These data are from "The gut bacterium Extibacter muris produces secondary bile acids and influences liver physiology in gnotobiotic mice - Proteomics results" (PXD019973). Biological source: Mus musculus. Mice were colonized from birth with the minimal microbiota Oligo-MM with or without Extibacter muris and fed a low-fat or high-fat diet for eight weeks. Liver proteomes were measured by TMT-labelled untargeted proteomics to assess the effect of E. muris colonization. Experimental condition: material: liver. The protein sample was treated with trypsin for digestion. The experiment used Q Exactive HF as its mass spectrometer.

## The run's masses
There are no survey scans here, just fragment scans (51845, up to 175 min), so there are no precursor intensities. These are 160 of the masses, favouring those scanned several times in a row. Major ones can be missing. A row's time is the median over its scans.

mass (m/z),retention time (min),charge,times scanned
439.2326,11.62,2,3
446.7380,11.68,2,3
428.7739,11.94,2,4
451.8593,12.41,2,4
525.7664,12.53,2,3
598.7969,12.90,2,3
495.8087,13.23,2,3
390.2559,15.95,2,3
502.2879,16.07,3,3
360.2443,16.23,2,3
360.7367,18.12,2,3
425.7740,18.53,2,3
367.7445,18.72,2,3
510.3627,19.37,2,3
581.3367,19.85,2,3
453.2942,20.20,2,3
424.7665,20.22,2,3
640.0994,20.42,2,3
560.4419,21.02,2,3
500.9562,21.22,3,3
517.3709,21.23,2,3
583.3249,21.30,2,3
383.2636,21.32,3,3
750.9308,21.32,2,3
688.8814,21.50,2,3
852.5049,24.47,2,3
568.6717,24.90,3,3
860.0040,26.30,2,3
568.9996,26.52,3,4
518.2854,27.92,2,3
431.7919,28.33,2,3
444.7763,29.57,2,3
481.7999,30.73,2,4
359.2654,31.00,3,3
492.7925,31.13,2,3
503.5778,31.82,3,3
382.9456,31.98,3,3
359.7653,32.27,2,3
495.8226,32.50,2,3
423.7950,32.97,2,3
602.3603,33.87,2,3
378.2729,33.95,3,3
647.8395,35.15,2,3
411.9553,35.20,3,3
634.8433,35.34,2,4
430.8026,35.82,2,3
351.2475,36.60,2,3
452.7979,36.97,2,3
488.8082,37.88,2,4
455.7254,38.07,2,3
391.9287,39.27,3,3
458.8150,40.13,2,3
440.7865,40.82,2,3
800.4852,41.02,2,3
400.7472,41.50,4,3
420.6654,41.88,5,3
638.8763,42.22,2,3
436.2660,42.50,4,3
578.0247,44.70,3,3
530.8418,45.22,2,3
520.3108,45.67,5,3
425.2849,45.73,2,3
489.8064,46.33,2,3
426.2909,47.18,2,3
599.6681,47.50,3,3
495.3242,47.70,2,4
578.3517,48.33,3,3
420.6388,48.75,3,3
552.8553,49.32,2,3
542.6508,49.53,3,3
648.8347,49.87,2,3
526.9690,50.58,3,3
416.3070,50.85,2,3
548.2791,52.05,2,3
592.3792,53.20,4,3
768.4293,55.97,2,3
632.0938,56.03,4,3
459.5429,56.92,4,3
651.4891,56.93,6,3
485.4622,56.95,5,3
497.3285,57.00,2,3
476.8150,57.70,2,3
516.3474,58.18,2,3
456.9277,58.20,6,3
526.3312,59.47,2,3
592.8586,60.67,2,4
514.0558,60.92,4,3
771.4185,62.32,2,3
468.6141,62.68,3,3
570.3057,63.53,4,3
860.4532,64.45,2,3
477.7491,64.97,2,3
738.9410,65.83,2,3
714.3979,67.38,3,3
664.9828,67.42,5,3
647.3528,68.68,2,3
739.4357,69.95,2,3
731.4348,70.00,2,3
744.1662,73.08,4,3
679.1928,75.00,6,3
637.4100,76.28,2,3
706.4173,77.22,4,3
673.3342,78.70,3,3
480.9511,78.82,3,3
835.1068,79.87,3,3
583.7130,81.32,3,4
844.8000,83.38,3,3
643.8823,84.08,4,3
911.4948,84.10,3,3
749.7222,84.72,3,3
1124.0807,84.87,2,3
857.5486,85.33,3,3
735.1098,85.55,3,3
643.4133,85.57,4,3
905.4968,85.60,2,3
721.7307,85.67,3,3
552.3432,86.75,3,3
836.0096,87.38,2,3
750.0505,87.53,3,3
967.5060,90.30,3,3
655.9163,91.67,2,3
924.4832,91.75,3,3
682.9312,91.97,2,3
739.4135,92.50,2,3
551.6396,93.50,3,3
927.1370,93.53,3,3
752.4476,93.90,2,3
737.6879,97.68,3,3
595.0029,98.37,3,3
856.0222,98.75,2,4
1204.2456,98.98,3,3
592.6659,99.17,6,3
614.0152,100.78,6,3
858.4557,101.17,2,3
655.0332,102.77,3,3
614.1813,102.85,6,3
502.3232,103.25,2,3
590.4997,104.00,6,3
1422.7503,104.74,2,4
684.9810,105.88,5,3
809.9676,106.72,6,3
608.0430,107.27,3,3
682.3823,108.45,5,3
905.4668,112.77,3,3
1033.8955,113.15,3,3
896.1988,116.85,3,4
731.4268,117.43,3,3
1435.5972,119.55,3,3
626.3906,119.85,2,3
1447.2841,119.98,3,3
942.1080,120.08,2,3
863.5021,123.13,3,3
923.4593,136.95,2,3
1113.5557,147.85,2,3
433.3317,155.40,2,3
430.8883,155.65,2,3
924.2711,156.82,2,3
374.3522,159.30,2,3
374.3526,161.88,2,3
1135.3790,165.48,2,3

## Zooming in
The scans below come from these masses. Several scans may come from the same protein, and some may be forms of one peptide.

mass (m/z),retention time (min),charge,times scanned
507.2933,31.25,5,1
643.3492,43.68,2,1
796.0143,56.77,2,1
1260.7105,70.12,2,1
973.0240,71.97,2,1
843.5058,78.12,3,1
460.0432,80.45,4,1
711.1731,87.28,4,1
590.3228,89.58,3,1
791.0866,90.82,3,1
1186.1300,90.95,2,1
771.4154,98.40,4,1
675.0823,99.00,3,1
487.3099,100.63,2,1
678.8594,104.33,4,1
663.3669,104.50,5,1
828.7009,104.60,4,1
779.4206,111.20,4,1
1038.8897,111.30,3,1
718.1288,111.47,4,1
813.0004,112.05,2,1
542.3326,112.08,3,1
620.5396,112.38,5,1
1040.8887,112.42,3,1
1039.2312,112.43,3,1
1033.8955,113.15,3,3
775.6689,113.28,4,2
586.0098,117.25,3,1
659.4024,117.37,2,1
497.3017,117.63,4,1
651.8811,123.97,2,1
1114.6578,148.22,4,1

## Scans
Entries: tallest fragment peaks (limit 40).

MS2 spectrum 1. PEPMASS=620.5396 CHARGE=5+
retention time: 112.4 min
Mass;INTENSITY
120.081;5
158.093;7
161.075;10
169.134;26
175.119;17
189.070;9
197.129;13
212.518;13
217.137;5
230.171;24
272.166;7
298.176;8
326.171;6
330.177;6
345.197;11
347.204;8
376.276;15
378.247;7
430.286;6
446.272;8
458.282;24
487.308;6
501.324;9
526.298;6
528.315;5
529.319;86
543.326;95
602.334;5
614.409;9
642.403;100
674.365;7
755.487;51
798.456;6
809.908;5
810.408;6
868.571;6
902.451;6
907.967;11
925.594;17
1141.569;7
Peak labels: {"y_1 +R": 175.119, "y_3 +TA": 347.204, "y_4 +V": 446.272, "y_5 +P": 543.326, "y_5(2+)": 272.166, "y_6 +M": 674.365, "y_8 +NN": 902.451, "y_12(2+)": 809.908, "y_14(2+) +PV": 907.967, "b_1 +[+229.1629]-D": 345.197, "b_2 +L": 458.282, "b_3 +A": 529.319, "b_4 +I": 642.403, "b_5 +L": 755.487, "b_6 +L": 868.571, "b_7 +G": 925.594, "y_1-17": 158.093, "y_3-17": 330.177, "y_5-17": 526.298, "a_2": 430.286, "a_3": 501.324, "a_4": 614.409, "internal-GM-28": 161.075, "internal-PV-28": 169.134, "internal-GM": 189.070, "internal-PV": 197.129, "internal-PVT": 298.176, "internal-LDP": 326.171, "internal-EK[+229.1629]": 487.308, "internal-EK[+229.1629]D": 602.334, "internal-PVEK[+229.1629]D": 798.456, "cleaved tag": 230.171, "y_12(2+) 13C": 810.408}
Proposed peptide: [+229.1629]-DLAILLGMLDPVEK[+229.1629]DDNNMPVTAR (confidence 0.99)
Source protein: Peroxiredoxin-6 (Prdx6, O08709)

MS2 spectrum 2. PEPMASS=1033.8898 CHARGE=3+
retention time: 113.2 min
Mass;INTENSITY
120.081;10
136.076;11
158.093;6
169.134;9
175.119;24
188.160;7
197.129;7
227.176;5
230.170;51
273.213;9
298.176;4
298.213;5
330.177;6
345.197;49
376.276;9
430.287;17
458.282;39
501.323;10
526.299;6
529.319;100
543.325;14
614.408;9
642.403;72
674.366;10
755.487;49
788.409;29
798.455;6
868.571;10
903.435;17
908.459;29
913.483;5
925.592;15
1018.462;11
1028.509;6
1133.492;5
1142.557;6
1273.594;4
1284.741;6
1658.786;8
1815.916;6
Compared with scan 1, this peptide measures about 0.99 Da heavier. Recurring here: scan 1's b_3, b_4, b_5, b_6, b_7, y_1, y_5 and y_6. Moved by the same mass, divided by the ion's charge: that scan's y_8 to 903.435, y_14(2+) to 908.459.
Peak labels: {"y_1 +R": 175.119, "y_5": 543.325, "y_6 +M": 674.366, "y_7 +N": 788.409, "y_8 +N[+0.9840]": 903.435, "y_9 +D": 1018.462, "y_10 +D": 1133.492, "y_14": 1815.916, "y_14(2+)": 908.459, "b_1 +[+229.1629]-D": 345.197, "b_2 +L": 458.282, "b_3 +A": 529.319, "b_4 +I": 642.403, "b_5 +L": 755.487, "b_6 +L": 868.571, "b_7 +G": 925.592, "b_10 +MLD": 1284.741, "y_1-17": 158.093, "y_3-17": 330.177, "y_5-17": 526.299, "a_2": 430.287, "a_3": 501.323, "a_4": 614.408, "internal-PV-28": 169.134, "internal-PV": 197.129, "internal-IL": 227.176, "internal-PVT": 298.176, "internal-LAI": 298.213, "internal-PVEK[+229.1629]D": 798.455, "internal-PVEK[+229.1629]DD": 913.483, "cleaved tag": 230.170}
Proposed peptide: [+229.1629]-DLAILLGMLDPVEK[+229.1629]DDN[+0.9840]NMPVTAR (confidence 0.98)
Source protein: Peroxiredoxin-6 (Prdx6, O08709)

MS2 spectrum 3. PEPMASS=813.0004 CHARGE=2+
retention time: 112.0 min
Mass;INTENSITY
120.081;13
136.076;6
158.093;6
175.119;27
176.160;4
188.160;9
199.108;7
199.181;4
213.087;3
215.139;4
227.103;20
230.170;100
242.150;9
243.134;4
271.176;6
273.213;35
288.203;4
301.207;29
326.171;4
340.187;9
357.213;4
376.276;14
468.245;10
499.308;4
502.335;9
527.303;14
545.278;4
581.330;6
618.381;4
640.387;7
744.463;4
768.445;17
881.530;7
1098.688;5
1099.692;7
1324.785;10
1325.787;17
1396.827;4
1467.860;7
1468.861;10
Peak labels: {"y_1 +R": 175.119, "y_2 +L": 288.203, "y_4 +TL": 502.335, "y_6 +LE": 744.463, "y_9 +LQL": 1098.688, "y_11 +PE": 1324.785, "b_1 +[+229.1629]-A": 301.207, "b_3 +PE": 527.303, "b_4 +L": 640.387, "b_5 +Q": 768.445, "b_6 +L": 881.530, "y_1-17": 158.093, "y_2-17": 271.176, "a_1": 273.213, "a_3": 499.308, "internal-PEL": 340.187, "internal-PELQ": 468.245, "internal-PELQL": 581.330, "cleaved tag": 230.170}
Proposed peptide: [+229.1629]-APELQLLETLLR (confidence 0.90)
Source protein: Uncharacterized protein C2orf72 homolog (Q9CYS6)

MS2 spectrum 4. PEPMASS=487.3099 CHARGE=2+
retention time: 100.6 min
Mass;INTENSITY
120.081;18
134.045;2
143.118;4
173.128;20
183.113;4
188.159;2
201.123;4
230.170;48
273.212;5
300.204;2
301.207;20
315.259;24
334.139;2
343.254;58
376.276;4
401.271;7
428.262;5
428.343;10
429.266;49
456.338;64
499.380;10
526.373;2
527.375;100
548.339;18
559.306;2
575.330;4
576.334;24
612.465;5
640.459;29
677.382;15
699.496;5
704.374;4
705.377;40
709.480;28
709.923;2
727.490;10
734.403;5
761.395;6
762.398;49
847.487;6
Peak labels: {"y_1 +D": 134.045, "b_1 +[+229.1629]-L": 343.254, "b_2 +I": 456.338, "b_3 +A": 527.375, "b_4 +L": 640.459, "b_5 +S": 727.490, "b_5-18": 709.480, "a_1": 315.259, "a_2": 428.343, "a_3": 499.380, "a_4": 612.465, "a_5": 699.496, "internal-LS-28": 173.128, "internal-LS-18": 183.113, "internal-LS": 201.123, "cleaved tag": 230.170}
Proposed peptide: [+229.1629]-LIALSID (confidence 0.98)
Source protein: Peroxiredoxin-6 (Prdx6, O08709)

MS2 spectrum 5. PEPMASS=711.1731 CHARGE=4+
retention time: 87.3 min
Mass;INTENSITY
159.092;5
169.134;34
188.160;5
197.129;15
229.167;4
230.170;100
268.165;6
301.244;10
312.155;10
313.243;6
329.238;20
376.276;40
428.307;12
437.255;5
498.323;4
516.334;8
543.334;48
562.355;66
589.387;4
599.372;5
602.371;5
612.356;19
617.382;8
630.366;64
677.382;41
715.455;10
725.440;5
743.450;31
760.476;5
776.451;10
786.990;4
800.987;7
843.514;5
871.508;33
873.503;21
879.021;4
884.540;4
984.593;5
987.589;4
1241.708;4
Peak labels: {"y_1 +K[+229.1629]": 376.276, "y_2 +W": 562.355, "y_3 +D": 677.382, "y_4 +V": 776.451, "y_5 +P": 873.503, "y_5(2+)": 437.255, "y_9": 1241.708, "y_12(2+) +GTK[+229.1629]": 879.021, "b_1 +[+229.1629]-V": 329.238, "b_2 +V": 428.307, "b_3 +D": 543.334, "b_4 +S": 630.366, "b_5 +L": 743.450, "b_6 +Q": 871.508, "b_7 +L": 984.593, "b_11(2+)": 800.987, "b_4-18": 612.356, "b_5-18": 725.440, "a_1": 301.244, "a_4": 602.371, "a_5": 715.455, "a_6": 843.514, "internal-PV-28": 169.134, "internal-PV": 197.129, "internal-PVA": 268.165, "internal-PVD": 312.155, "internal-GTK[+229.1629]-18": 498.323, "internal-GTK[+229.1629]": 516.334, "internal-TGTK[+229.1629]": 617.382, "W immonium": 159.092, "cleaved tag": 230.170}
Proposed peptide: [+229.1629]-VVDSLQLTGTK[+229.1629]PVATPVDWK[+229.1629] (confidence 0.99)
Source protein: Peroxiredoxin-6 (Prdx6, O08709)

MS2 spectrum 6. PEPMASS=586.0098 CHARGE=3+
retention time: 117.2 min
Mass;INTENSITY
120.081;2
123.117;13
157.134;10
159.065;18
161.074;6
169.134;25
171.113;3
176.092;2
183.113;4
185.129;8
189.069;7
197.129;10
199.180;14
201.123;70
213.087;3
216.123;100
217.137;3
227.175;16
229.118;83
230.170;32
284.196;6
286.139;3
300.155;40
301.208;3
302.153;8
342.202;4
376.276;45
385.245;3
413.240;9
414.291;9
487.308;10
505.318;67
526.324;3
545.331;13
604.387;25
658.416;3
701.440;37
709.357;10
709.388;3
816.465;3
Peak labels: {"y_1 +K[+229.1629]": 376.276, "y_2 +E": 505.318, "y_3 +V": 604.387, "y_4 +P": 701.440, "y_5 +D": 816.465, "b_2 +DL": 229.118, "b_3 +A": 300.155, "b_4 +I": 413.240, "b_5 +L": 526.324, "y_2-18": 487.308, "a_2": 201.123, "a_4": 385.245, "internal-LA-28": 157.134, "internal-GM-28": 161.074, "internal-PV-28": 169.134, "internal-LG": 171.113, "internal-LA": 185.129, "internal-GM": 189.069, "internal-PV": 197.129, "internal-IL-28": 199.180, "internal-DP": 213.087, "internal-IL": 227.175, "internal-LLG": 284.196, "internal-LGM": 302.153, "cleaved tag": 230.170}
Proposed peptide: DLAILLGMLDPVEK[+229.1629] (confidence 0.99)
Source protein: Peroxiredoxin-6 (Prdx6, O08709)

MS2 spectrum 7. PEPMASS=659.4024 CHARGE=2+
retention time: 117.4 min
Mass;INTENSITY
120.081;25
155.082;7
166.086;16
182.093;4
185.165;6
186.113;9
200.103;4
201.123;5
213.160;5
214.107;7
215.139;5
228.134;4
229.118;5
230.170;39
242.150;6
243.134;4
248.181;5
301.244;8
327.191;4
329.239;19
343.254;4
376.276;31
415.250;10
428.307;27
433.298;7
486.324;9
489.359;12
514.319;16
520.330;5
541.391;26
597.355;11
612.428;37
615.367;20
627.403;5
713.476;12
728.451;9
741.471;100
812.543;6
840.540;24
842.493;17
Peak labels: {"y_1 +F": 166.086, "b_1 +[+229.1629]-V": 329.239, "b_2 +V": 428.307, "b_3 +L": 541.391, "b_4 +A": 612.428, "b_5 +E": 741.471, "b_6 +V": 840.540, "a_1": 301.244, "a_5": 713.476, "a_6": 812.543, "internal-VL-28": 185.165, "internal-QA": 200.103, "internal-EV-28": 201.123, "internal-VL": 213.160, "internal-EV": 229.118, "internal-IQ": 242.150, "F immonium": 120.081, "cleaved tag": 230.170}
Proposed peptide: [+229.1629]-VVLAEVIQAF (confidence 0.99)
Source protein: Protein C10 (Grcc10, O35127)

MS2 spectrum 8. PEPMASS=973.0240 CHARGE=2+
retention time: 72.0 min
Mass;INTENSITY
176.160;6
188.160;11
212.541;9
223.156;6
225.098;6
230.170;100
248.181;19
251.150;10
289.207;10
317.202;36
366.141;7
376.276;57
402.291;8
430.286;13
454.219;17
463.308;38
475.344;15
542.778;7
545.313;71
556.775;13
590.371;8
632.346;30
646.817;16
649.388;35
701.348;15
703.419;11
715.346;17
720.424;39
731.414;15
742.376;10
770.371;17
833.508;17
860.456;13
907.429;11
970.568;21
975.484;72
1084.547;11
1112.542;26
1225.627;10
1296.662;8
Peak labels: {"y_1 +K[+229.1629]": 376.276, "y_2 +S": 463.308, "y_3 +W": 649.388, "y_4 +A": 720.424, "y_5 +L": 833.508, "y_6 +H": 970.568, "b_1 +[+229.1629]-S": 317.202, "b_2 +I": 430.286, "b_3 +D": 545.313, "b_4 +S": 632.346, "b_5 +V": 731.414, "b_6 +E": 860.456, "b_7 +D": 975.484, "b_8 +H": 1112.542, "b_8(2+)": 556.775, "b_9 +L": 1225.627, "b_10 +A": 1296.662, "a_1": 289.207, "a_2": 402.291, "a_5": 703.419, "a_8": 1084.547, "internal-HL-28": 223.156, "internal-HL": 251.150, "cleaved tag": 230.170}
Proposed peptide: [+229.1629]-SIDSVEDHLAWSK[+229.1629] (confidence 0.99)
Source protein: Peroxiredoxin-6 (Prdx6, O08709)

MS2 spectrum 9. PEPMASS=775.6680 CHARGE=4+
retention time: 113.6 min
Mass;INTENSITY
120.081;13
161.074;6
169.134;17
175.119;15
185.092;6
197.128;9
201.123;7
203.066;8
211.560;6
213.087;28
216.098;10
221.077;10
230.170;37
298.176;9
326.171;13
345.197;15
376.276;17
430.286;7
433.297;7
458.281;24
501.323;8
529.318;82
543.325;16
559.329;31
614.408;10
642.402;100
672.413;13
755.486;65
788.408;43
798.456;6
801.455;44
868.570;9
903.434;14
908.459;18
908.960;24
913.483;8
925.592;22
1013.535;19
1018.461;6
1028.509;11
Same neutral mass as scan 2, in a different charge state and at about the same time. The peaks in common include that scan's b_6, b_7, y_1, y_5, y_7, y_8, y_9 and y_14(2+).
Peak labels: {"y_1 +R": 175.119, "y_5": 543.325, "y_7 +NM": 788.408, "y_8 +N[+0.9840]": 903.434, "y_9 +D": 1018.461, "y_14(2+)": 908.459, "b_1 +[+229.1629]-D": 345.197, "b_2 +L": 458.281, "b_3 +A": 529.318, "b_4 +I": 642.402, "b_5 +L": 755.486, "b_6 +L": 868.570, "b_7 +G": 925.592, "a_2": 430.286, "a_3": 501.323, "a_4": 614.408, "internal-PV-28": 169.134, "internal-DP-28": 185.092, "internal-PV": 197.128, "internal-VT": 201.123, "internal-DP": 213.087, "internal-PVT": 298.176, "internal-LDP": 326.171, "internal-PVEK[+229.1629]D": 798.456, "internal-PVEK[+229.1629]DD": 913.483, "cleaved tag": 230.170, "y_14(2+) 13C": 908.960}
Proposed peptide: [+229.1629]-DLAILLGMLDPVEK[+229.1629]DDN[+0.9840]NMPVTAR (confidence 0.98)
Source protein: Peroxiredoxin-6 (Prdx6, O08709)

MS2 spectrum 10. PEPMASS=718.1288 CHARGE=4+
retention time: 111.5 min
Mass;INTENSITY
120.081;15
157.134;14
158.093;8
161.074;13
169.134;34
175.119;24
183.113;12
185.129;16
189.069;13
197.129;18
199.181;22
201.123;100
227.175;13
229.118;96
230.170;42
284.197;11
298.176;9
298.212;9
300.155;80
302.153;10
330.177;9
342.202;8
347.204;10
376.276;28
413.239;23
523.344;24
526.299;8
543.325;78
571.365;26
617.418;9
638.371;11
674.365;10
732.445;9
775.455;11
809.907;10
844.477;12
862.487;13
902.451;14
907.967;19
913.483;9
Relative to scan 1, this peptide measures about 229.18 Da lighter. Shared peaks include scan 1's y_1, y_3, y_5, y_6, y_8, y_12(2+) and y_14(2+).
Peak labels: {"y_1 +R": 175.119, "y_3 +TA": 347.204, "y_5 +PV": 543.325, "y_6 +M": 674.365, "y_8 +NN": 902.451, "y_12(2+)": 809.907, "y_14(2+) +PV": 907.967, "b_2 +DL": 229.118, "b_3 +A": 300.155, "b_4 +I": 413.239, "y_1-17": 158.093, "y_3-17": 330.177, "y_5-17": 526.299, "a_2": 201.123, "internal-LA-28": 157.134, "internal-GM-28": 161.074, "internal-PV-28": 169.134, "internal-LA": 185.129, "internal-GM": 189.069, "internal-PV": 197.129, "internal-IL-28": 199.181, "internal-IL": 227.175, "internal-LLG": 284.197, "internal-PVT": 298.176, "internal-LAI": 298.212, "internal-LGM": 302.153, "internal-PVEK[+229.1629]DD": 913.483, "cleaved tag": 230.170}
Proposed peptide: DLAILLGMLDPVEK[+229.1629]DDNNMPVTAR (confidence 0.90)
Source protein: Peroxiredoxin-6 (Prdx6, O08709)

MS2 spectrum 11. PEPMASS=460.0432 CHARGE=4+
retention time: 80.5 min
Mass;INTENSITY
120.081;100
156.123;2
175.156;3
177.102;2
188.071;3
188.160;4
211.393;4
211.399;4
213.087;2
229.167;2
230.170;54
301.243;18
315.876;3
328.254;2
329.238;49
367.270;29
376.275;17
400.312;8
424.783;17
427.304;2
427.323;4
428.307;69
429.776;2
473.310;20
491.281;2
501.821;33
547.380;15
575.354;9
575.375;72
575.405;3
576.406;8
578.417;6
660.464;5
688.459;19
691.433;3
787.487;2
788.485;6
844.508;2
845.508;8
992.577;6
Peak labels: {"y_1 +K[+229.1629]": 376.275, "y_2(2+) +K[+229.1629]": 367.270, "y_3(2+) +D": 424.783, "y_4(2+) +P": 473.310, "y_4(3+)": 315.876, "y_5(2+) +G": 501.821, "y_6(2+) +F": 575.354, "b_1 +[+229.1629]-V": 329.238, "b_2 +V": 428.307, "b_3 +F": 575.375, "b_4 +I": 688.459, "a_1": 301.243, "a_2": 400.312, "a_3": 547.380, "a_4": 660.464, "internal-PD": 213.087, "F immonium": 120.081, "cleaved tag": 230.170}
Proposed peptide: [+229.1629]-VVFIFGPDK[+229.1629]K[+229.1629] (confidence 0.99)
Source protein: Peroxiredoxin-6 (Prdx6, O08709)

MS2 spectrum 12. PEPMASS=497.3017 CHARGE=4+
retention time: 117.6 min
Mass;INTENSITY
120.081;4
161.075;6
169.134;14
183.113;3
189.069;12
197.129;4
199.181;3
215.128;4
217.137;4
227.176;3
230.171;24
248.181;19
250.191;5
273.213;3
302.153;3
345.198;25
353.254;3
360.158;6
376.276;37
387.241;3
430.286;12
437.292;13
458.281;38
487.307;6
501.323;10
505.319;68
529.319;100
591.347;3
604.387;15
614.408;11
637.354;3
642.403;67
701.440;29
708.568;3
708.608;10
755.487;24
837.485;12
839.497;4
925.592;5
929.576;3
Peak labels: {"y_1 +K[+229.1629]": 376.276, "y_2 +E": 505.319, "y_3 +V": 604.387, "y_4 +P": 701.440, "b_1 +[+229.1629]-D": 345.198, "b_2 +L": 458.281, "b_3 +A": 529.319, "b_4 +I": 642.403, "b_5 +L": 755.487, "b_7 +LG": 925.592, "y_2-18": 487.307, "a_2": 430.286, "a_3": 501.323, "a_4": 614.408, "internal-GM-28": 161.075, "internal-PV-28": 169.134, "internal-GM": 189.069, "internal-PV": 197.129, "internal-IL-28": 199.181, "internal-IL": 227.176, "internal-LGM": 302.153, "internal-MLD": 360.158, "cleaved tag": 230.171}
Proposed peptide: [+229.1629]-DLAILLGMLDPVEK[+229.1629] via the M+1 peak (confidence 0.99)
Source protein: Peroxiredoxin-6 (Prdx6, O08709)

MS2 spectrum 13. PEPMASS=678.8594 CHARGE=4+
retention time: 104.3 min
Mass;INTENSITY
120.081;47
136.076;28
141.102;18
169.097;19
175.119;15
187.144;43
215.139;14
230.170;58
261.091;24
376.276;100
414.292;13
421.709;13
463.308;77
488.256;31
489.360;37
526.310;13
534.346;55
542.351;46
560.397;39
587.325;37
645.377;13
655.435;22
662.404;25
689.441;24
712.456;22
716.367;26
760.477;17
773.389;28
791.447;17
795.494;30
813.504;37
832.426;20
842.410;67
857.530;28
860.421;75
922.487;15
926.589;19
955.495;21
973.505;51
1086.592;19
Peak labels: {"y_1 +K[+229.1629]": 376.276, "y_2 +S": 463.308, "y_3 +A": 534.346, "y_4 +Q": 662.404, "y_5 +E": 791.447, "y_6 +M": 922.487, "b_2 +[+229.1629]-EE": 488.256, "b_3 +V": 587.325, "b_4 +E": 716.367, "b_5 +G": 773.389, "b_6 +S": 860.421, "b_7 +L": 973.505, "b_8 +L": 1086.592, "y_4-17": 645.377, "b_6-18": 842.410, "b_7-18": 955.495, "a_6": 832.426, "internal-ME": 261.091, "Y immonium": 136.076, "cleaved tag": 230.170}
Proposed peptide: [+229.1629]-EEVEGSLLLGSVQGYMEQASK[+229.1629] (confidence 0.99)
Source protein: Apolipoprotein C-III (Apoc3, P33622)

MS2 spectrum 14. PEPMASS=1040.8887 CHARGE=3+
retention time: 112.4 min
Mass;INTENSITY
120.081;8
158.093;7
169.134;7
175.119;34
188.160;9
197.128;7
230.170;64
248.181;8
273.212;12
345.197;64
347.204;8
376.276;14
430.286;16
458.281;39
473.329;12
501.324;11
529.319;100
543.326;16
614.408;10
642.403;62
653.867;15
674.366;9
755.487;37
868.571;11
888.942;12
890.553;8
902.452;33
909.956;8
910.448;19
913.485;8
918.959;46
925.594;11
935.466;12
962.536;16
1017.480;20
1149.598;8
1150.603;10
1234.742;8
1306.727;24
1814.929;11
Against scan 1, this peptide measures about 21.98 Da heavier. The peaks in common include that scan's b_5, b_6, b_7, y_1, y_3, y_5, y_6 and y_8.
Peak labels: {"y_1 +R": 175.119, "y_3 +TA": 347.204, "y_5 +PV": 543.326, "y_6 +M": 674.366, "y_8 +NN": 902.452, "y_9 +D": 1017.480, "y_14": 1814.929, "b_1 +[+229.1629]-D": 345.197, "b_2 +L": 458.281, "b_3 +A": 529.319, "b_4 +I": 642.403, "b_5 +L": 755.487, "b_6 +L": 868.571, "b_7 +G": 925.594, "b_10 +MLD[+21.9819]": 1306.727, "y_1-17": 158.093, "a_2": 430.286, "a_3": 501.324, "a_4": 614.408, "internal-PV-28": 169.134, "internal-PV": 197.128, "internal-PVEK[+229.1629]DD": 913.485, "cleaved tag": 230.170}
Proposed peptide: [+229.1629]-DLAILLGMLDPVEK[+229.1629]DDNNMPVTAR and a sodium ion in place of a proton (+21.982 Da), position not fixed by the fragments (confidence 0.90)
Source protein: Peroxiredoxin-6 (Prdx6, O08709)

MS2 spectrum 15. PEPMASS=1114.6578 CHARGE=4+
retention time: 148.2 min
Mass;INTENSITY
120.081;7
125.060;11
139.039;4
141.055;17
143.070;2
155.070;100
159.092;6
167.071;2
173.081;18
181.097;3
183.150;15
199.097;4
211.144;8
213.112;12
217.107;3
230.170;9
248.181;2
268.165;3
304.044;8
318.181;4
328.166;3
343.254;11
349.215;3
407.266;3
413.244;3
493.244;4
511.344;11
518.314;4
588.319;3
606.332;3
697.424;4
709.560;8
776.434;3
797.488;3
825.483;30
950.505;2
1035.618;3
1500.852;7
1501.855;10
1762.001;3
Peak labels: {"y_8": 950.505, "y_14": 1500.852, "b_1 +[+229.1629]-L": 343.254, "b_3 +PA": 511.344, "b_4 +W": 697.424, "b_5 +Q": 825.483, "b_7 +PI": 1035.618, "a_5": 797.488, "internal-PIG": 268.165, "internal-GIF": 318.181, "internal-PTFF": 493.244, "internal-PTFFI": 606.332, "F immonium": 120.081, "W immonium": 159.092, "cleaved tag": 230.170, "y_14 13C": 1501.855}
Proposed peptide: [+229.1629]-LPAWQPILTAGTVLPTFFIIGLIFIPIGIGIFVTSNNIR via the M+3 peak (confidence 0.60); else none of these (confidence 0.40)
Source protein: Cell cycle control protein 50A (Tmem30a, Q8VEK0), if the peptide is right

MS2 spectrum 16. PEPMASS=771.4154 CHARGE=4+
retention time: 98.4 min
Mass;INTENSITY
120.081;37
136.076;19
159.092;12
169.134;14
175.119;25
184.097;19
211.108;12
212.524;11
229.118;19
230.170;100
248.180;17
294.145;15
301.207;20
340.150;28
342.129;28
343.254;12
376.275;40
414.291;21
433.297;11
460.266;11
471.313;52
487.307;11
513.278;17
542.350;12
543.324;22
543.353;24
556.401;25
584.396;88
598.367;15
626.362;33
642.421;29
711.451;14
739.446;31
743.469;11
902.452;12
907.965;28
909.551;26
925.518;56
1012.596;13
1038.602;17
Against scan 1, this peptide measures about 16.03 Da lighter. The peaks in common include scan 1's y_1, y_5, y_8 and y_14(2+). Moved by the same mass: scan 1's b_3 to 513.278 (b_5 here), b_4 to 626.362 (b_6 here), b_5 to 739.446 (b_7 here), b_7 to 909.551 (b_9 here).
Peak labels: {"y_1 +R": 175.119, "y_5": 543.324, "y_8 +NNM": 902.452, "y_14(2+)": 907.965, "b_5": 513.278, "b_6 +I": 626.362, "b_7 +L": 739.446, "b_9 +LG": 909.551, "a_6": 598.367, "a_7": 711.451, "cleaved tag": 230.170}
Proposed peptide: GRDLAILLGMLDPVEK[+229.1629]DDNNMPVTAR (confidence 0.90)
Source protein: Peroxiredoxin-6 (Prdx6, O08709)

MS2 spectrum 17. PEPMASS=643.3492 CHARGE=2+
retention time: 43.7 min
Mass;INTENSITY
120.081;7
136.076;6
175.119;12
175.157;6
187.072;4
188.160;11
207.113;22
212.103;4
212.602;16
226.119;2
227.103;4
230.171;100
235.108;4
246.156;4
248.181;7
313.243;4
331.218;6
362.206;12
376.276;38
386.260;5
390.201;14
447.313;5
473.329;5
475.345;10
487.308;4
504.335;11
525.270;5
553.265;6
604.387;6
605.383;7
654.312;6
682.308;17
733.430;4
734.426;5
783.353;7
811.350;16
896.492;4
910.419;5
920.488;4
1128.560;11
Peak labels: {"y_1 +K[+229.1629]": 376.276, "y_3 +LD": 604.387, "y_4 +E": 733.430, "y_5 +Y": 896.492, "b_3 +IEF": 390.201, "b_4 +Y": 553.265, "b_5 +E": 682.308, "b_7 +LD": 910.419, "a_3": 362.206, "a_4": 525.270, "a_5": 654.312, "F immonium": 120.081, "Y immonium": 136.076, "cleaved tag": 230.171}
Proposed peptide: IEFYELDK[+229.1629] (confidence 0.95)
Source protein: Phosphomannomutase 2 (Pmm2, Q9Z2M7)

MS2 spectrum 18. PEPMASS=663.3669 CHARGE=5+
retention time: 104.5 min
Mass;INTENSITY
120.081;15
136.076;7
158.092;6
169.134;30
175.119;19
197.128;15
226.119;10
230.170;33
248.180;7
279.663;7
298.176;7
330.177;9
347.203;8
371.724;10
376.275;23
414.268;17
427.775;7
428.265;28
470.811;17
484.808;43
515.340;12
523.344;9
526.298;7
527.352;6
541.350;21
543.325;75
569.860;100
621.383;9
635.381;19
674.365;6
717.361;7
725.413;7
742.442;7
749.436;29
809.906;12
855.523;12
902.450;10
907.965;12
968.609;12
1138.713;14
Peak labels: {"y_1 +R": 175.119, "y_3 +TA": 347.203, "y_5 +PV": 543.325, "y_6 +M": 674.365, "y_8 +NN": 902.450, "y_12(2+)": 809.906, "y_14(2+) +PV": 907.965, "b_3(2+) +[+229.1629]-GRD": 279.663, "b_5 +LA": 742.442, "b_5(2+)": 371.724, "b_6 +I": 855.523, "b_6(2+)": 428.265, "b_7 +L": 968.609, "b_7(2+)": 484.808, "b_8(2+) +L": 541.350, "b_9 +G": 1138.713, "b_9(2+)": 569.860, "b_10(2+) +M": 635.381, "b_12(2+) +LD": 749.436, "y_1-17": 158.092, "y_3-17": 330.177, "y_5-17": 526.298, "b_5-17": 725.413, "internal-PV-28": 169.134, "internal-PV": 197.128, "internal-PVT": 298.176, "internal-EK[+229.1629]DD": 717.361, "cleaved tag": 230.170}
Proposed peptide: [+229.1629]-GRDLAILLGMLDPVEK[+229.1629]DDNNMPVTAR via the M+1 peak (confidence 0.99)
Source protein: Peroxiredoxin-6 (Prdx6, O08709)

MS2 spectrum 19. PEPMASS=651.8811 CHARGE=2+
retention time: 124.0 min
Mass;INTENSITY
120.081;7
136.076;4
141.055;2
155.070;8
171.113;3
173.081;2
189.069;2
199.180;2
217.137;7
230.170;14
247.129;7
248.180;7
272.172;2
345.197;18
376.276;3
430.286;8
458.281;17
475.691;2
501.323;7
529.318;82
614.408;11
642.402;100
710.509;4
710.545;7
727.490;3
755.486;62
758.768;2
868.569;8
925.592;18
Against scan 1, the neutral mass is about 1795.91 Da lighter. Shared peaks include that scan's b_1, b_2, b_3, b_4, b_5, b_6 and b_7.
Peak labels: {"y_2 +LD": 247.129, "b_1 +[+229.1629]-D": 345.197, "b_2 +L": 458.281, "b_3 +A": 529.318, "b_4 +I": 642.402, "b_5 +L": 755.486, "b_6 +L": 868.569, "b_7 +G": 925.592, "a_2": 430.286, "a_3": 501.323, "a_4": 614.408, "a_5": 727.490, "internal-LG": 171.113, "internal-GM": 189.069, "cleaved tag": 230.170}
Proposed peptide: [+229.1629]-DLAILLGMLD (confidence 0.99)
Source protein: Peroxiredoxin-6 (Prdx6, O08709)

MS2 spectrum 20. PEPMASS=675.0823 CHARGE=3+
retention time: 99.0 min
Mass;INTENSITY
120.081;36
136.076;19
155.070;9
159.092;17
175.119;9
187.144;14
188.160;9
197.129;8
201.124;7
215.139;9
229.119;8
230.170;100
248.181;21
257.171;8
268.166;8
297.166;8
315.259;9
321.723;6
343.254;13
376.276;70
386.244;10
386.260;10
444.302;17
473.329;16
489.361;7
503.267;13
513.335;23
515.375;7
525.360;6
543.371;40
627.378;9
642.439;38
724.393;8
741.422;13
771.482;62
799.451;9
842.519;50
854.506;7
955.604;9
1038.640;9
Peak labels: {"y_1 +K[+229.1629]": 376.276, "y_2 +H": 513.335, "y_2(2+)": 257.171, "y_3 +N": 627.378, "y_4 +N": 741.422, "y_5 +L": 854.506, "b_1 +[+229.1629]-I": 343.254, "b_2 +T": 444.302, "b_3 +V": 543.371, "b_4 +V": 642.439, "b_5 +E": 771.482, "b_6 +A": 842.519, "b_7 +L": 955.604, "y_4-17": 724.393, "b_3-18": 525.360, "b_8-18": 1038.640, "a_1": 315.259, "a_3": 515.375, "internal-LT-28": 187.144, "internal-LT-18": 197.129, "internal-TV": 201.124, "internal-LT": 215.139, "internal-VE": 229.119, "cleaved tag": 230.170}
Proposed peptide: [+229.1629]-ITVVEALTLLNNHK[+229.1629] (confidence 0.99)
Source protein: NADH dehydrogenase [ubiquinone] 1 alpha subcomplex assembly factor 4 (Ndufaf4, Q9D1H6)

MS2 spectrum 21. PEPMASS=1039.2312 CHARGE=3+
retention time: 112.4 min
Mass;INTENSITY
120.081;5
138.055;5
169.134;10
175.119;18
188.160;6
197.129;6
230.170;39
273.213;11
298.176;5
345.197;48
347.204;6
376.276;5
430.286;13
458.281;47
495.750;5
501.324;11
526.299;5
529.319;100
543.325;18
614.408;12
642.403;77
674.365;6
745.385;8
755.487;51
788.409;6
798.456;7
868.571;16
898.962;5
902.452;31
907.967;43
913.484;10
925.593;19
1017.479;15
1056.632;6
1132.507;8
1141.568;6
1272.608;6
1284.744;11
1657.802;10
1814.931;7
Peak labels: {"y_1 +R": 175.119, "y_3 +TA": 347.204, "y_5 +PV": 543.325, "y_6 +M": 674.365, "y_7 +N": 788.409, "y_8 +N": 902.452, "y_9 +D": 1017.479, "y_10 +D": 1132.507, "y_11(2+) +K[+229.1629]": 745.385, "y_14 +PVE": 1814.931, "y_14(2+)": 907.967, "b_1 +[+229.1629]-D": 345.197, "b_2 +L": 458.281, "b_3 +A": 529.319, "b_4 +I": 642.403, "b_5 +L": 755.487, "b_6 +L": 868.571, "b_7 +G": 925.593, "y_5-17": 526.299, "y_14-18(2+)": 898.962, "a_2": 430.286, "a_3": 501.324, "a_4": 614.408, "internal-PV-28": 169.134, "internal-PV": 197.129, "internal-PVT": 298.176, "internal-PVEK[+229.1629]D": 798.456, "internal-PVEK[+229.1629]DD": 913.484, "cleaved tag": 230.170}
Proposed peptide: [+229.1629]-DLAILLGM[+15.9949]LDPVEK[+229.1629]DDNNMPVTAR via the M+1 peak (confidence 0.95)
Source protein: Peroxiredoxin-6 (Prdx6, O08709)

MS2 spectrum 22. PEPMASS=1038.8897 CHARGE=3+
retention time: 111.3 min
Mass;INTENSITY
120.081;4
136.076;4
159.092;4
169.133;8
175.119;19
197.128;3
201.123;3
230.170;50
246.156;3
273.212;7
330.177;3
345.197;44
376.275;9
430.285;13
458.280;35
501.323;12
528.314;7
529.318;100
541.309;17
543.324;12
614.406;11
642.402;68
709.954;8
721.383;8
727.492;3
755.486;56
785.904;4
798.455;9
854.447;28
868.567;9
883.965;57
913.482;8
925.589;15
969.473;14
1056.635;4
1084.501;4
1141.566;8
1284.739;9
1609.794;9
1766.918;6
Relative to scan 1, this peptide measures about 15.99 Da heavier. Recurring here: scan 1's b_2, b_3, b_4, b_5, b_6, b_7, y_1 and y_5.
Peak labels: {"y_1 +R": 175.119, "y_2 +A": 246.156, "y_5 +PVT": 543.324, "b_1 +[+229.1629]-D": 345.197, "b_2 +L": 458.280, "b_3 +A": 529.318, "b_4 +I": 642.402, "b_5 +L": 755.486, "b_6 +L": 868.567, "b_7 +G": 925.589, "b_8 +M": 1056.635, "b_10 +LD": 1284.739, "y_3-17": 330.177, "y_8-64": 854.447, "y_9-64": 969.473, "y_10-64": 1084.501, "y_14-64": 1766.918, "a_2": 430.285, "a_3": 501.323, "a_4": 614.406, "a_5": 727.492, "internal-PV-28": 169.133, "internal-PV": 197.128, "internal-VT": 201.123, "internal-PVEK[+229.1629]D": 798.455, "internal-PVEK[+229.1629]DD": 913.482, "cleaved tag": 230.170}
Proposed peptide: [+229.1629]-DLAILLGMLDPVEK[+229.1629]DDNNM[+15.9949]PVTAR (confidence 0.98)
Source protein: Peroxiredoxin-6 (Prdx6, O08709)

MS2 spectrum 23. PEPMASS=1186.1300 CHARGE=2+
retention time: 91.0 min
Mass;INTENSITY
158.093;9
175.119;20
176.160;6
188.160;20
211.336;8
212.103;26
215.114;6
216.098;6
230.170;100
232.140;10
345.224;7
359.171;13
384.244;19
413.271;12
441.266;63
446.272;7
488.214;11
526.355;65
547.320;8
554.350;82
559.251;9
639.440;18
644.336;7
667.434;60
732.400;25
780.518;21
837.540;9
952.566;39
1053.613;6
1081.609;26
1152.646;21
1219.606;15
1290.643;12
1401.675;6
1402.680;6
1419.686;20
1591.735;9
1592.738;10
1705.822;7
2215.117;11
Peak labels: {"y_1 +R": 175.119, "y_2 +G": 232.140, "y_3 +I": 345.224, "y_4 +T": 446.272, "y_5 +T": 547.320, "y_7 +AN": 732.400, "y_11": 1219.606, "y_12 +A": 1290.643, "y_13 +E": 1419.686, "y_15 +GD": 1591.735, "b_2 +[+229.1629]-PG": 384.244, "b_3 +G": 441.266, "b_4 +L": 554.350, "b_5 +L": 667.434, "b_6 +L": 780.518, "b_7 +G": 837.540, "b_8 +D": 952.566, "b_9 +E": 1081.609, "b_10 +A": 1152.646, "y_1-17": 158.093, "y_2-17": 215.114, "y_6-17": 644.336, "y_13-18": 1401.675, "a_3": 413.271, "a_4": 526.355, "a_5": 639.440, "a_9": 1053.613, "internal-PN": 212.103, "internal-NT": 216.098, "internal-PNF": 359.171, "internal-PNFE": 488.214, "internal-PNFEA": 559.251, "cleaved tag": 230.170, "y_13-18 13C": 1402.680, "y_15 13C": 1592.738}
Proposed peptide: [+229.1629]-PGGLLLGDEAPNFEANTTIGR (confidence 0.99)
Source protein: Peroxiredoxin-6 (Prdx6, O08709)

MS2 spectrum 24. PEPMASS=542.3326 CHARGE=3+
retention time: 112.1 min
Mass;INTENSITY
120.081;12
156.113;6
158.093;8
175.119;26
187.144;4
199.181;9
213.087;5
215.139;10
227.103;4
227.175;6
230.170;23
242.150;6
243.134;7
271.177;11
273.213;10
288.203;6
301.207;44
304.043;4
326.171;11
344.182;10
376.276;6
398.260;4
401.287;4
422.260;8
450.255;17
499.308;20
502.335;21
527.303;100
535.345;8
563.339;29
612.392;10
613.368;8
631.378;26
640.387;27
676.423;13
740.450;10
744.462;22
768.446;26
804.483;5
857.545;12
The same neutral mass as scan 3, at another charge and at about the same time. Shared peaks include that scan's b_1, b_3, b_4, b_5, y_1, y_2, y_4 and y_6.
Peak labels: {"y_1 +R": 175.119, "y_2 +L": 288.203, "y_3 +L": 401.287, "y_4 +T": 502.335, "y_5 +E": 631.378, "y_6 +L": 744.462, "y_7 +L": 857.545, "b_1 +[+229.1629]-A": 301.207, "b_2 +P": 398.260, "b_3 +E": 527.303, "b_4 +L": 640.387, "b_5 +Q": 768.446, "y_1-17": 158.093, "y_2-17": 271.177, "y_5-18": 613.368, "a_1": 273.213, "a_3": 499.308, "a_4": 612.392, "a_5": 740.450, "internal-TL-28": 187.144, "internal-LL-28": 199.181, "internal-TL": 215.139, "internal-PE": 227.103, "internal-LL": 227.175, "internal-LQ": 242.150, "internal-EL": 243.134, "internal-LET-18": 326.171, "internal-LET": 344.182, "cleaved tag": 230.170}
Proposed peptide: [+229.1629]-APELQLLETLLR (confidence 0.99)
Source protein: Uncharacterized protein C2orf72 homolog (Q9CYS6)

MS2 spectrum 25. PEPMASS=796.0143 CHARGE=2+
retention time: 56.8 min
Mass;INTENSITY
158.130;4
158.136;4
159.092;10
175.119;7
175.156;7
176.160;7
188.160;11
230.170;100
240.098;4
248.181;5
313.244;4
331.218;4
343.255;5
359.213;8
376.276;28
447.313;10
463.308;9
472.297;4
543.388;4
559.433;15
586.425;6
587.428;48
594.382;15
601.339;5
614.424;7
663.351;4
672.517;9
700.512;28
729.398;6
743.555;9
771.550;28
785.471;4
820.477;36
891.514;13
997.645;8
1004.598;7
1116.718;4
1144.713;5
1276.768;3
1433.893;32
Peak labels: {"y_1 +K[+229.1629]": 376.276, "y_2 +A": 447.313, "y_3 +F": 594.382, "y_5 +PE": 820.477, "y_6 +A": 891.514, "y_7 +L": 1004.598, "b_1 +[+229.1629]-K[+229.1629]": 587.428, "b_2 +L": 700.512, "b_3 +A": 771.550, "b_5 +PE": 997.645, "b_6 +F": 1144.713, "a_1": 559.433, "a_2": 672.517, "a_3": 743.555, "a_6": 1116.718, "cleaved tag": 230.170}
Proposed peptide: [+229.1629]-K[+229.1629]LAPEFAK[+229.1629] (confidence 0.99)
Source protein: Peroxiredoxin-6 (Prdx6, O08709)

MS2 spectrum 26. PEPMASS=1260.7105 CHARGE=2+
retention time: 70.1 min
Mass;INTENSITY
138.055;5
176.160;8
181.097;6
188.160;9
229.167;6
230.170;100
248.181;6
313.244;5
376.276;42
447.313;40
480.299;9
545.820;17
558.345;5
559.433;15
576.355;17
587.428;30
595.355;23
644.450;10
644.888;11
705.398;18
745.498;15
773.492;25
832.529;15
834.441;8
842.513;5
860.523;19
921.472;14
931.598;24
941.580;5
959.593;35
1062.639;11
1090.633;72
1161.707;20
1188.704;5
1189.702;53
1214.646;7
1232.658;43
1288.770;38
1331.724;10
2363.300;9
Peak labels: {"y_1 +K[+229.1629]": 376.276, "y_2 +A": 447.313, "y_3 +E": 576.355, "y_4 +E": 705.398, "y_5 +E": 834.441, "y_6 +S": 921.472, "y_9 +PTL": 1232.658, "y_10 +V": 1331.724, "b_1 +[+229.1629]-K[+229.1629]": 587.428, "b_2 +G": 644.450, "b_3 +E": 773.492, "b_4 +S": 860.523, "b_5 +V": 959.593, "b_6 +M": 1090.633, "b_7 +V": 1189.702, "b_8 +V": 1288.770, "b_8(2+)": 644.888, "y_3-18": 558.345, "y_9-18": 1214.646, "b_4-18": 842.513, "b_5-18": 941.580, "a_1": 559.433, "a_3": 745.498, "a_4": 832.529, "a_5": 931.598, "a_6": 1062.639, "a_7": 1161.707, "cleaved tag": 230.170}
Proposed peptide: [+229.1629]-K[+229.1629]GESVMVVPTLSEEEAK[+229.1629] (confidence 0.99)
Source protein: Peroxiredoxin-6 (Prdx6, O08709)

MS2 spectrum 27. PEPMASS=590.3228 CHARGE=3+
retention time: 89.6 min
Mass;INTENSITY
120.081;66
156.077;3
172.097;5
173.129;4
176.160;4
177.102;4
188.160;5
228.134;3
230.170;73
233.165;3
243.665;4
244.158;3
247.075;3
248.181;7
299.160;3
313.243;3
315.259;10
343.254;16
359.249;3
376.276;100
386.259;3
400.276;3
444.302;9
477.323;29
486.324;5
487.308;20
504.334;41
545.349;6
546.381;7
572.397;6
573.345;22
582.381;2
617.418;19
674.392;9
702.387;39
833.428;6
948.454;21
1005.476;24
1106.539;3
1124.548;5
Peak labels: {"y_1 +K[+229.1629]": 376.276, "y_2 +Q": 504.334, "y_3 +L": 617.418, "b_1 +[+229.1629]-I": 343.254, "b_2 +T": 444.302, "b_3 +E": 573.345, "b_4 +E": 702.387, "b_5 +M": 833.428, "b_6 +D": 948.454, "b_7 +G": 1005.476, "y_1-17": 359.249, "y_2-18": 486.324, "y_2-17": 487.308, "y_2-17(2+)": 244.158, "a_1": 315.259, "a_3": 545.349, "a_4": 674.392, "internal-MD": 247.075, "F immonium": 120.081, "cleaved tag": 230.170}
Proposed peptide: [+229.1629]-ITEEMDGFLQK[+229.1629] (confidence 0.99)
Source protein: Phosphomannomutase 2 (Pmm2, Q9Z2M7)

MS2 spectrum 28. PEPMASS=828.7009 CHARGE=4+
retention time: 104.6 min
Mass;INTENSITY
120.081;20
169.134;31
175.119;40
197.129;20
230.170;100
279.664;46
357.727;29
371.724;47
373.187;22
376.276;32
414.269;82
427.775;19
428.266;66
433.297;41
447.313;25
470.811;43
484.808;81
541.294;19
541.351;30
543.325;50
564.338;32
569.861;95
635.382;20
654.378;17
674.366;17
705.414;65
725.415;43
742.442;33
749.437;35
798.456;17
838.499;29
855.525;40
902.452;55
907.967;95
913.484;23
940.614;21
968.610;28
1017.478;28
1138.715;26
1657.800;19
Relative to scan 16, this peptide measures about 229.14 Da heavier. Recurring here: scan 16's y_1, y_5, y_8 and y_14(2+). Shifted by that mass: scan 16's b_9 to 1138.715.
Peak labels: {"y_1 +R": 175.119, "y_5": 543.325, "y_6 +M": 674.366, "y_8 +NN": 902.452, "y_9 +D": 1017.478, "y_14(2+)": 907.967, "b_3(2+) +[+229.1629]-GRD": 279.664, "b_5 +LA": 742.442, "b_5(2+)": 371.724, "b_6 +I": 855.525, "b_6(2+)": 428.266, "b_7 +L": 968.610, "b_7(2+)": 484.808, "b_8(2+) +L": 541.351, "b_9 +G": 1138.715, "b_9(2+)": 569.861, "b_10(2+) +M": 635.382, "b_12(2+) +LD": 749.437, "b_3-17": 541.294, "b_4-17": 654.378, "b_5-17": 725.415, "b_6-17": 838.499, "a_7": 940.614, "internal-PV-28": 169.134, "internal-PV": 197.129, "internal-PVEK[+229.1629]D": 798.456, "internal-PVEK[+229.1629]DD": 913.484, "cleaved tag": 230.170}
Proposed peptide: [+229.1629]-GRDLAILLGMLDPVEK[+229.1629]DDNNMPVTAR (confidence 0.99)
Source protein: Peroxiredoxin-6 (Prdx6, O08709)

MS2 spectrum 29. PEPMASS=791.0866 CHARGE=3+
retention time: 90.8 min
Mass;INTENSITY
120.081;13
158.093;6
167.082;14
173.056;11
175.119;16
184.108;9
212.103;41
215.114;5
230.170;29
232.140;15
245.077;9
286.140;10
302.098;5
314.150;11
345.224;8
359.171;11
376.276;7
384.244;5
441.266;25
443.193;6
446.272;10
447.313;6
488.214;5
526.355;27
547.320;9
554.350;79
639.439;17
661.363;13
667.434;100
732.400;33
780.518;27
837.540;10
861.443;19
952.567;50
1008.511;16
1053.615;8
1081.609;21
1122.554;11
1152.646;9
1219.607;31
Same neutral mass as scan 23, in a different charge state and at about the same time. Recurring here: scan 23's b_10, y_1, y_2, y_3, y_4, y_5, y_7 and y_11.
Peak labels: {"y_1 +R": 175.119, "y_2 +G": 232.140, "y_3 +I": 345.224, "y_4 +T": 446.272, "y_5 +T": 547.320, "y_6 +N": 661.363, "y_7 +A": 732.400, "y_8 +E": 861.443, "y_9 +F": 1008.511, "y_10 +N": 1122.554, "y_11 +P": 1219.607, "b_2 +[+229.1629]-PG": 384.244, "b_3 +G": 441.266, "b_4 +L": 554.350, "b_5 +L": 667.434, "b_6 +L": 780.518, "b_7 +G": 837.540, "b_8 +D": 952.567, "b_9 +E": 1081.609, "b_10 +A": 1152.646, "y_1-17": 158.093, "y_2-17": 215.114, "a_4": 526.355, "a_5": 639.439, "a_9": 1053.615, "internal-GD": 173.056, "internal-PN-28": 184.108, "internal-PN": 212.103, "internal-DE": 245.077, "internal-LGD": 286.140, "internal-GDE": 302.098, "internal-PNF": 359.171, "internal-PNFE": 488.214, "F immonium": 120.081, "cleaved tag": 230.170}
Proposed peptide: [+229.1629]-PGGLLLGDEAPNFEANTTIGR (confidence 0.99)
Source protein: Peroxiredoxin-6 (Prdx6, O08709)

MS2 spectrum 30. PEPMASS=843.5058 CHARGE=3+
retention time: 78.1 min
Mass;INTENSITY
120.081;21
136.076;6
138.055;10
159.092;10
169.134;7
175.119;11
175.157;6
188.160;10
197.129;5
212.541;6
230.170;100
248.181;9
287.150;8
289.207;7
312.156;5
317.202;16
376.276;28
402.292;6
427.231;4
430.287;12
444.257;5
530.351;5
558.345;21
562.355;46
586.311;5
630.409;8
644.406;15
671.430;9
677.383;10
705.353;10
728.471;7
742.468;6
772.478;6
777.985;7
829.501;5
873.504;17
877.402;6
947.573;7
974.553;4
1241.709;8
Compared with scan 5, the neutral mass is about 313.17 Da lighter. Shared peaks include scan 5's y_1, y_2, y_3, y_5 and y_9. Moved by the same mass, divided by the ion's charge: scan 5's b_4 to 317.202 (b_1 here), b_5 to 430.287 (b_2 here), b_6 to 558.345 (b_3 here), b_7 to 671.430 (b_4 here), b_11(2+) to 644.406 (b_8(2+) here).
Peak labels: {"y_1 +K[+229.1629]": 376.276, "y_2 +W": 562.355, "y_3 +D": 677.383, "y_5 +PV": 873.504, "y_6 +T": 974.553, "y_9 +PVA": 1241.709, "b_1 +[+229.1629]-S": 317.202, "b_2 +L": 430.287, "b_3 +Q": 558.345, "b_4 +L": 671.430, "b_5 +T": 772.478, "b_6 +G": 829.501, "b_8(2+) +TK[+229.1629]": 644.406, "b_10(2+) +PV": 742.468, "b_11(2+) +A": 777.985, "a_1": 289.207, "a_2": 402.292, "a_3": 530.351, "internal-PV-28": 169.134, "internal-PV": 197.129, "internal-PVD": 312.156, "W immonium": 159.092, "cleaved tag": 230.170}
Proposed peptide: [+229.1629]-SLQLTGTK[+229.1629]PVATPVDWK[+229.1629] (confidence 0.99)
Source protein: Peroxiredoxin-6 (Prdx6, O08709)

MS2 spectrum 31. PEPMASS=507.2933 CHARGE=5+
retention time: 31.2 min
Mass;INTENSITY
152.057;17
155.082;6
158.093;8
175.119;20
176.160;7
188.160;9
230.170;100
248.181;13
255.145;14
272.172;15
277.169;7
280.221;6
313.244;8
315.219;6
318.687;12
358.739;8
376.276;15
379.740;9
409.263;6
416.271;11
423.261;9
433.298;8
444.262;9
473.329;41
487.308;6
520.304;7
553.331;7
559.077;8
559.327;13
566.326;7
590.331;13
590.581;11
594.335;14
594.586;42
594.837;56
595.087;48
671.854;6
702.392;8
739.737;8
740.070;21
Peak labels: {"y_1 +R": 175.119, "y_2 +P": 272.172, "y_3(2+) +K[+229.1629]": 315.219, "y_4(2+) +E": 379.740, "y_5(2+) +E": 444.262, "y_9(3+)": 520.304, "b_2(2+) +[+229.1629]-K[+229.1629]E": 358.739, "b_3(2+) +E": 423.261, "y_1-17": 158.093, "y_2-17": 255.145, "cleaved tag": 230.170}
Proposed peptide: [+229.1629]-K[+229.1629]EEEGQK[+229.1629]EEEK[+229.1629]PR (confidence 0.99)
Source protein: PC4 and SFRS1-interacting protein (Psip1, Q99JF8)

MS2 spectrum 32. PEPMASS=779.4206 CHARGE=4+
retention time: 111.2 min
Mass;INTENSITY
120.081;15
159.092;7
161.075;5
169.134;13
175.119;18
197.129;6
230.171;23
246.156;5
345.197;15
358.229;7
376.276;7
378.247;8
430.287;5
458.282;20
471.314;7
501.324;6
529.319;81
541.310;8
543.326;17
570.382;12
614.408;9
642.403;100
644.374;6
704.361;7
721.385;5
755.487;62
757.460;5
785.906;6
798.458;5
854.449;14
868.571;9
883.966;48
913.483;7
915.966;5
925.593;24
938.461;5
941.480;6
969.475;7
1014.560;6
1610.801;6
The same neutral mass as scan 22, in a different charge state and at about the same time. The peaks in common include scan 22's b_3, b_4, b_5, b_6, b_7, y_1, y_2 and y_5.
Peak labels: {"y_1 +R": 175.119, "y_2 +A": 246.156, "y_5 +PVT": 543.326, "y_14(2+)": 915.966, "b_1 +[+229.1629]-D": 345.197, "b_2 +L": 458.282, "b_3 +A": 529.319, "b_4 +I": 642.403, "b_5 +L": 755.487, "b_6 +L": 868.571, "b_7 +G": 925.593, "y_8-64": 854.449, "y_9-64": 969.475, "y_14-64(2+)": 883.966, "a_2": 430.287, "a_3": 501.324, "a_4": 614.408, "internal-PV-28": 169.134, "internal-PV": 197.129, "internal-PVEK[+229.1629]D": 798.458, "internal-PVEK[+229.1629]DD": 913.483, "cleaved tag": 230.171}
Proposed peptide: [+229.1629]-DLAILLGMLDPVEK[+229.1629]DDNNM[+15.9949]PVTAR (confidence 0.85); else none of these (confidence 0.15)
Source protein: Peroxiredoxin-6 (Prdx6, O08709)

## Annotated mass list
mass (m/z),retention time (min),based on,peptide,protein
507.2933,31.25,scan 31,[+229.1629]-K[+229.1629]EEEGQK[+229.1629]EEEK[+229.1629]PR,Psip1
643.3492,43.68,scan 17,IEFYELDK[+229.1629],Pmm2
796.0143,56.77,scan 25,[+229.1629]-K[+229.1629]LAPEFAK[+229.1629],Prdx6
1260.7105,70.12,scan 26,[+229.1629]-K[+229.1629]GESVMVVPTLSEEEAK[+229.1629],Prdx6
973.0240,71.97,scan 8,[+229.1629]-SIDSVEDHLAWSK[+229.1629],Prdx6
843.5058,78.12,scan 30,[+229.1629]-SLQLTGTK[+229.1629]PVATPVDWK[+229.1629],Prdx6
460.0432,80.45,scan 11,[+229.1629]-VVFIFGPDK[+229.1629]K[+229.1629],Prdx6
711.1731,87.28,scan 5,[+229.1629]-VVDSLQLTGTK[+229.1629]PVATPVDWK[+229.1629],Prdx6
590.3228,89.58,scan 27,[+229.1629]-ITEEMDGFLQK[+229.1629],Pmm2
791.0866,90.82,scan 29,[+229.1629]-PGGLLLGDEAPNFEANTTIGR,Prdx6
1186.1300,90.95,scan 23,[+229.1629]-PGGLLLGDEAPNFEANTTIGR,Prdx6
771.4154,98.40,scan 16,GRDLAILLGMLDPVEK[+229.1629]DDNNMPVTAR,Prdx6
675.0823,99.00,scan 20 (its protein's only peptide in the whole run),[+229.1629]-ITVVEALTLLNNHK[+229.1629],Ndufaf4 (rests on one peptide)
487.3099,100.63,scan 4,[+229.1629]-LIALSID,Prdx6
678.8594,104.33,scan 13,[+229.1629]-EEVEGSLLLGSVQGYMEQASK[+229.1629],Apoc3
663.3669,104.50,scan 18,[+229.1629]-GRDLAILLGMLDPVEK[+229.1629]DDNNMPVTAR via the M+1 peak,Prdx6
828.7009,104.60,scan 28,[+229.1629]-GRDLAILLGMLDPVEK[+229.1629]DDNNMPVTAR,Prdx6
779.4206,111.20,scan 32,[+229.1629]-DLAILLGMLDPVEK[+229.1629]DDNNM[+15.9949]PVTAR,Prdx6
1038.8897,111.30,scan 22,[+229.1629]-DLAILLGMLDPVEK[+229.1629]DDNNM[+15.9949]PVTAR,Prdx6
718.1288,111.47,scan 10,DLAILLGMLDPVEK[+229.1629]DDNNMPVTAR,Prdx6
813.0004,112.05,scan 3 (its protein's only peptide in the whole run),[+229.1629]-APELQLLETLLR,Uncharacterized protein C2orf72 homolog (Q9CYS6) (rests on one peptide)
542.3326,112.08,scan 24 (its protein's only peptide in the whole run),[+229.1629]-APELQLLETLLR,Uncharacterized protein C2orf72 homolog (Q9CYS6) (rests on one peptide)
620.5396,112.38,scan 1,[+229.1629]-DLAILLGMLDPVEK[+229.1629]DDNNMPVTAR,Prdx6
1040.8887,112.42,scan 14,[+229.1629]-DLAILLGMLDPVEK[+229.1629]DDNNMPVTAR with a sodium ion in place of a proton (+21.982 Da) (unlocalised),Prdx6
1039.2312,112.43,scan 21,[+229.1629]-DLAILLGM[+15.9949]LDPVEK[+229.1629]DDNNMPVTAR via the M+1 peak,Prdx6
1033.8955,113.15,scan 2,[+229.1629]-DLAILLGMLDPVEK[+229.1629]DDN[+0.9840]NMPVTAR,Prdx6
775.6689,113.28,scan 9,[+229.1629]-DLAILLGMLDPVEK[+229.1629]DDN[+0.9840]NMPVTAR,Prdx6
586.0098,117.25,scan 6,DLAILLGMLDPVEK[+229.1629],Prdx6
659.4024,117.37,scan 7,[+229.1629]-VVLAEVIQAF,Grcc10
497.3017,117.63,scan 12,[+229.1629]-DLAILLGMLDPVEK[+229.1629] via the M+1 peak,Prdx6
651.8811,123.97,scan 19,[+229.1629]-DLAILLGMLD,Prdx6
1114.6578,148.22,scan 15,[+229.1629]-LPAWQPILTAGTVLPTFFIIGLIFIPIGIGIFVTSNNIR via the M+3 peak (uncertain),"Tmem30a, if the peptide is right"

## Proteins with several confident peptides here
- Scans 1, 2, 4, 5, 6, 8, 9, 10, 11, 12, 14, 16, 18, 19, 21, 22, 23, 25, 26, 28, 29, 30 and 32: 12 peptides of Peroxiredoxin-6 (Prdx6, O08709). These scans cover residues 2-22, 56-63, 68-84, 107-142 and 163-199 of its 224 residues.
- Scans 17 and 27: 2 peptides of Phosphomannomutase 2 (Pmm2, Q9Z2M7). These scans cover residues 20-30 and 138-145 of its 242 residues.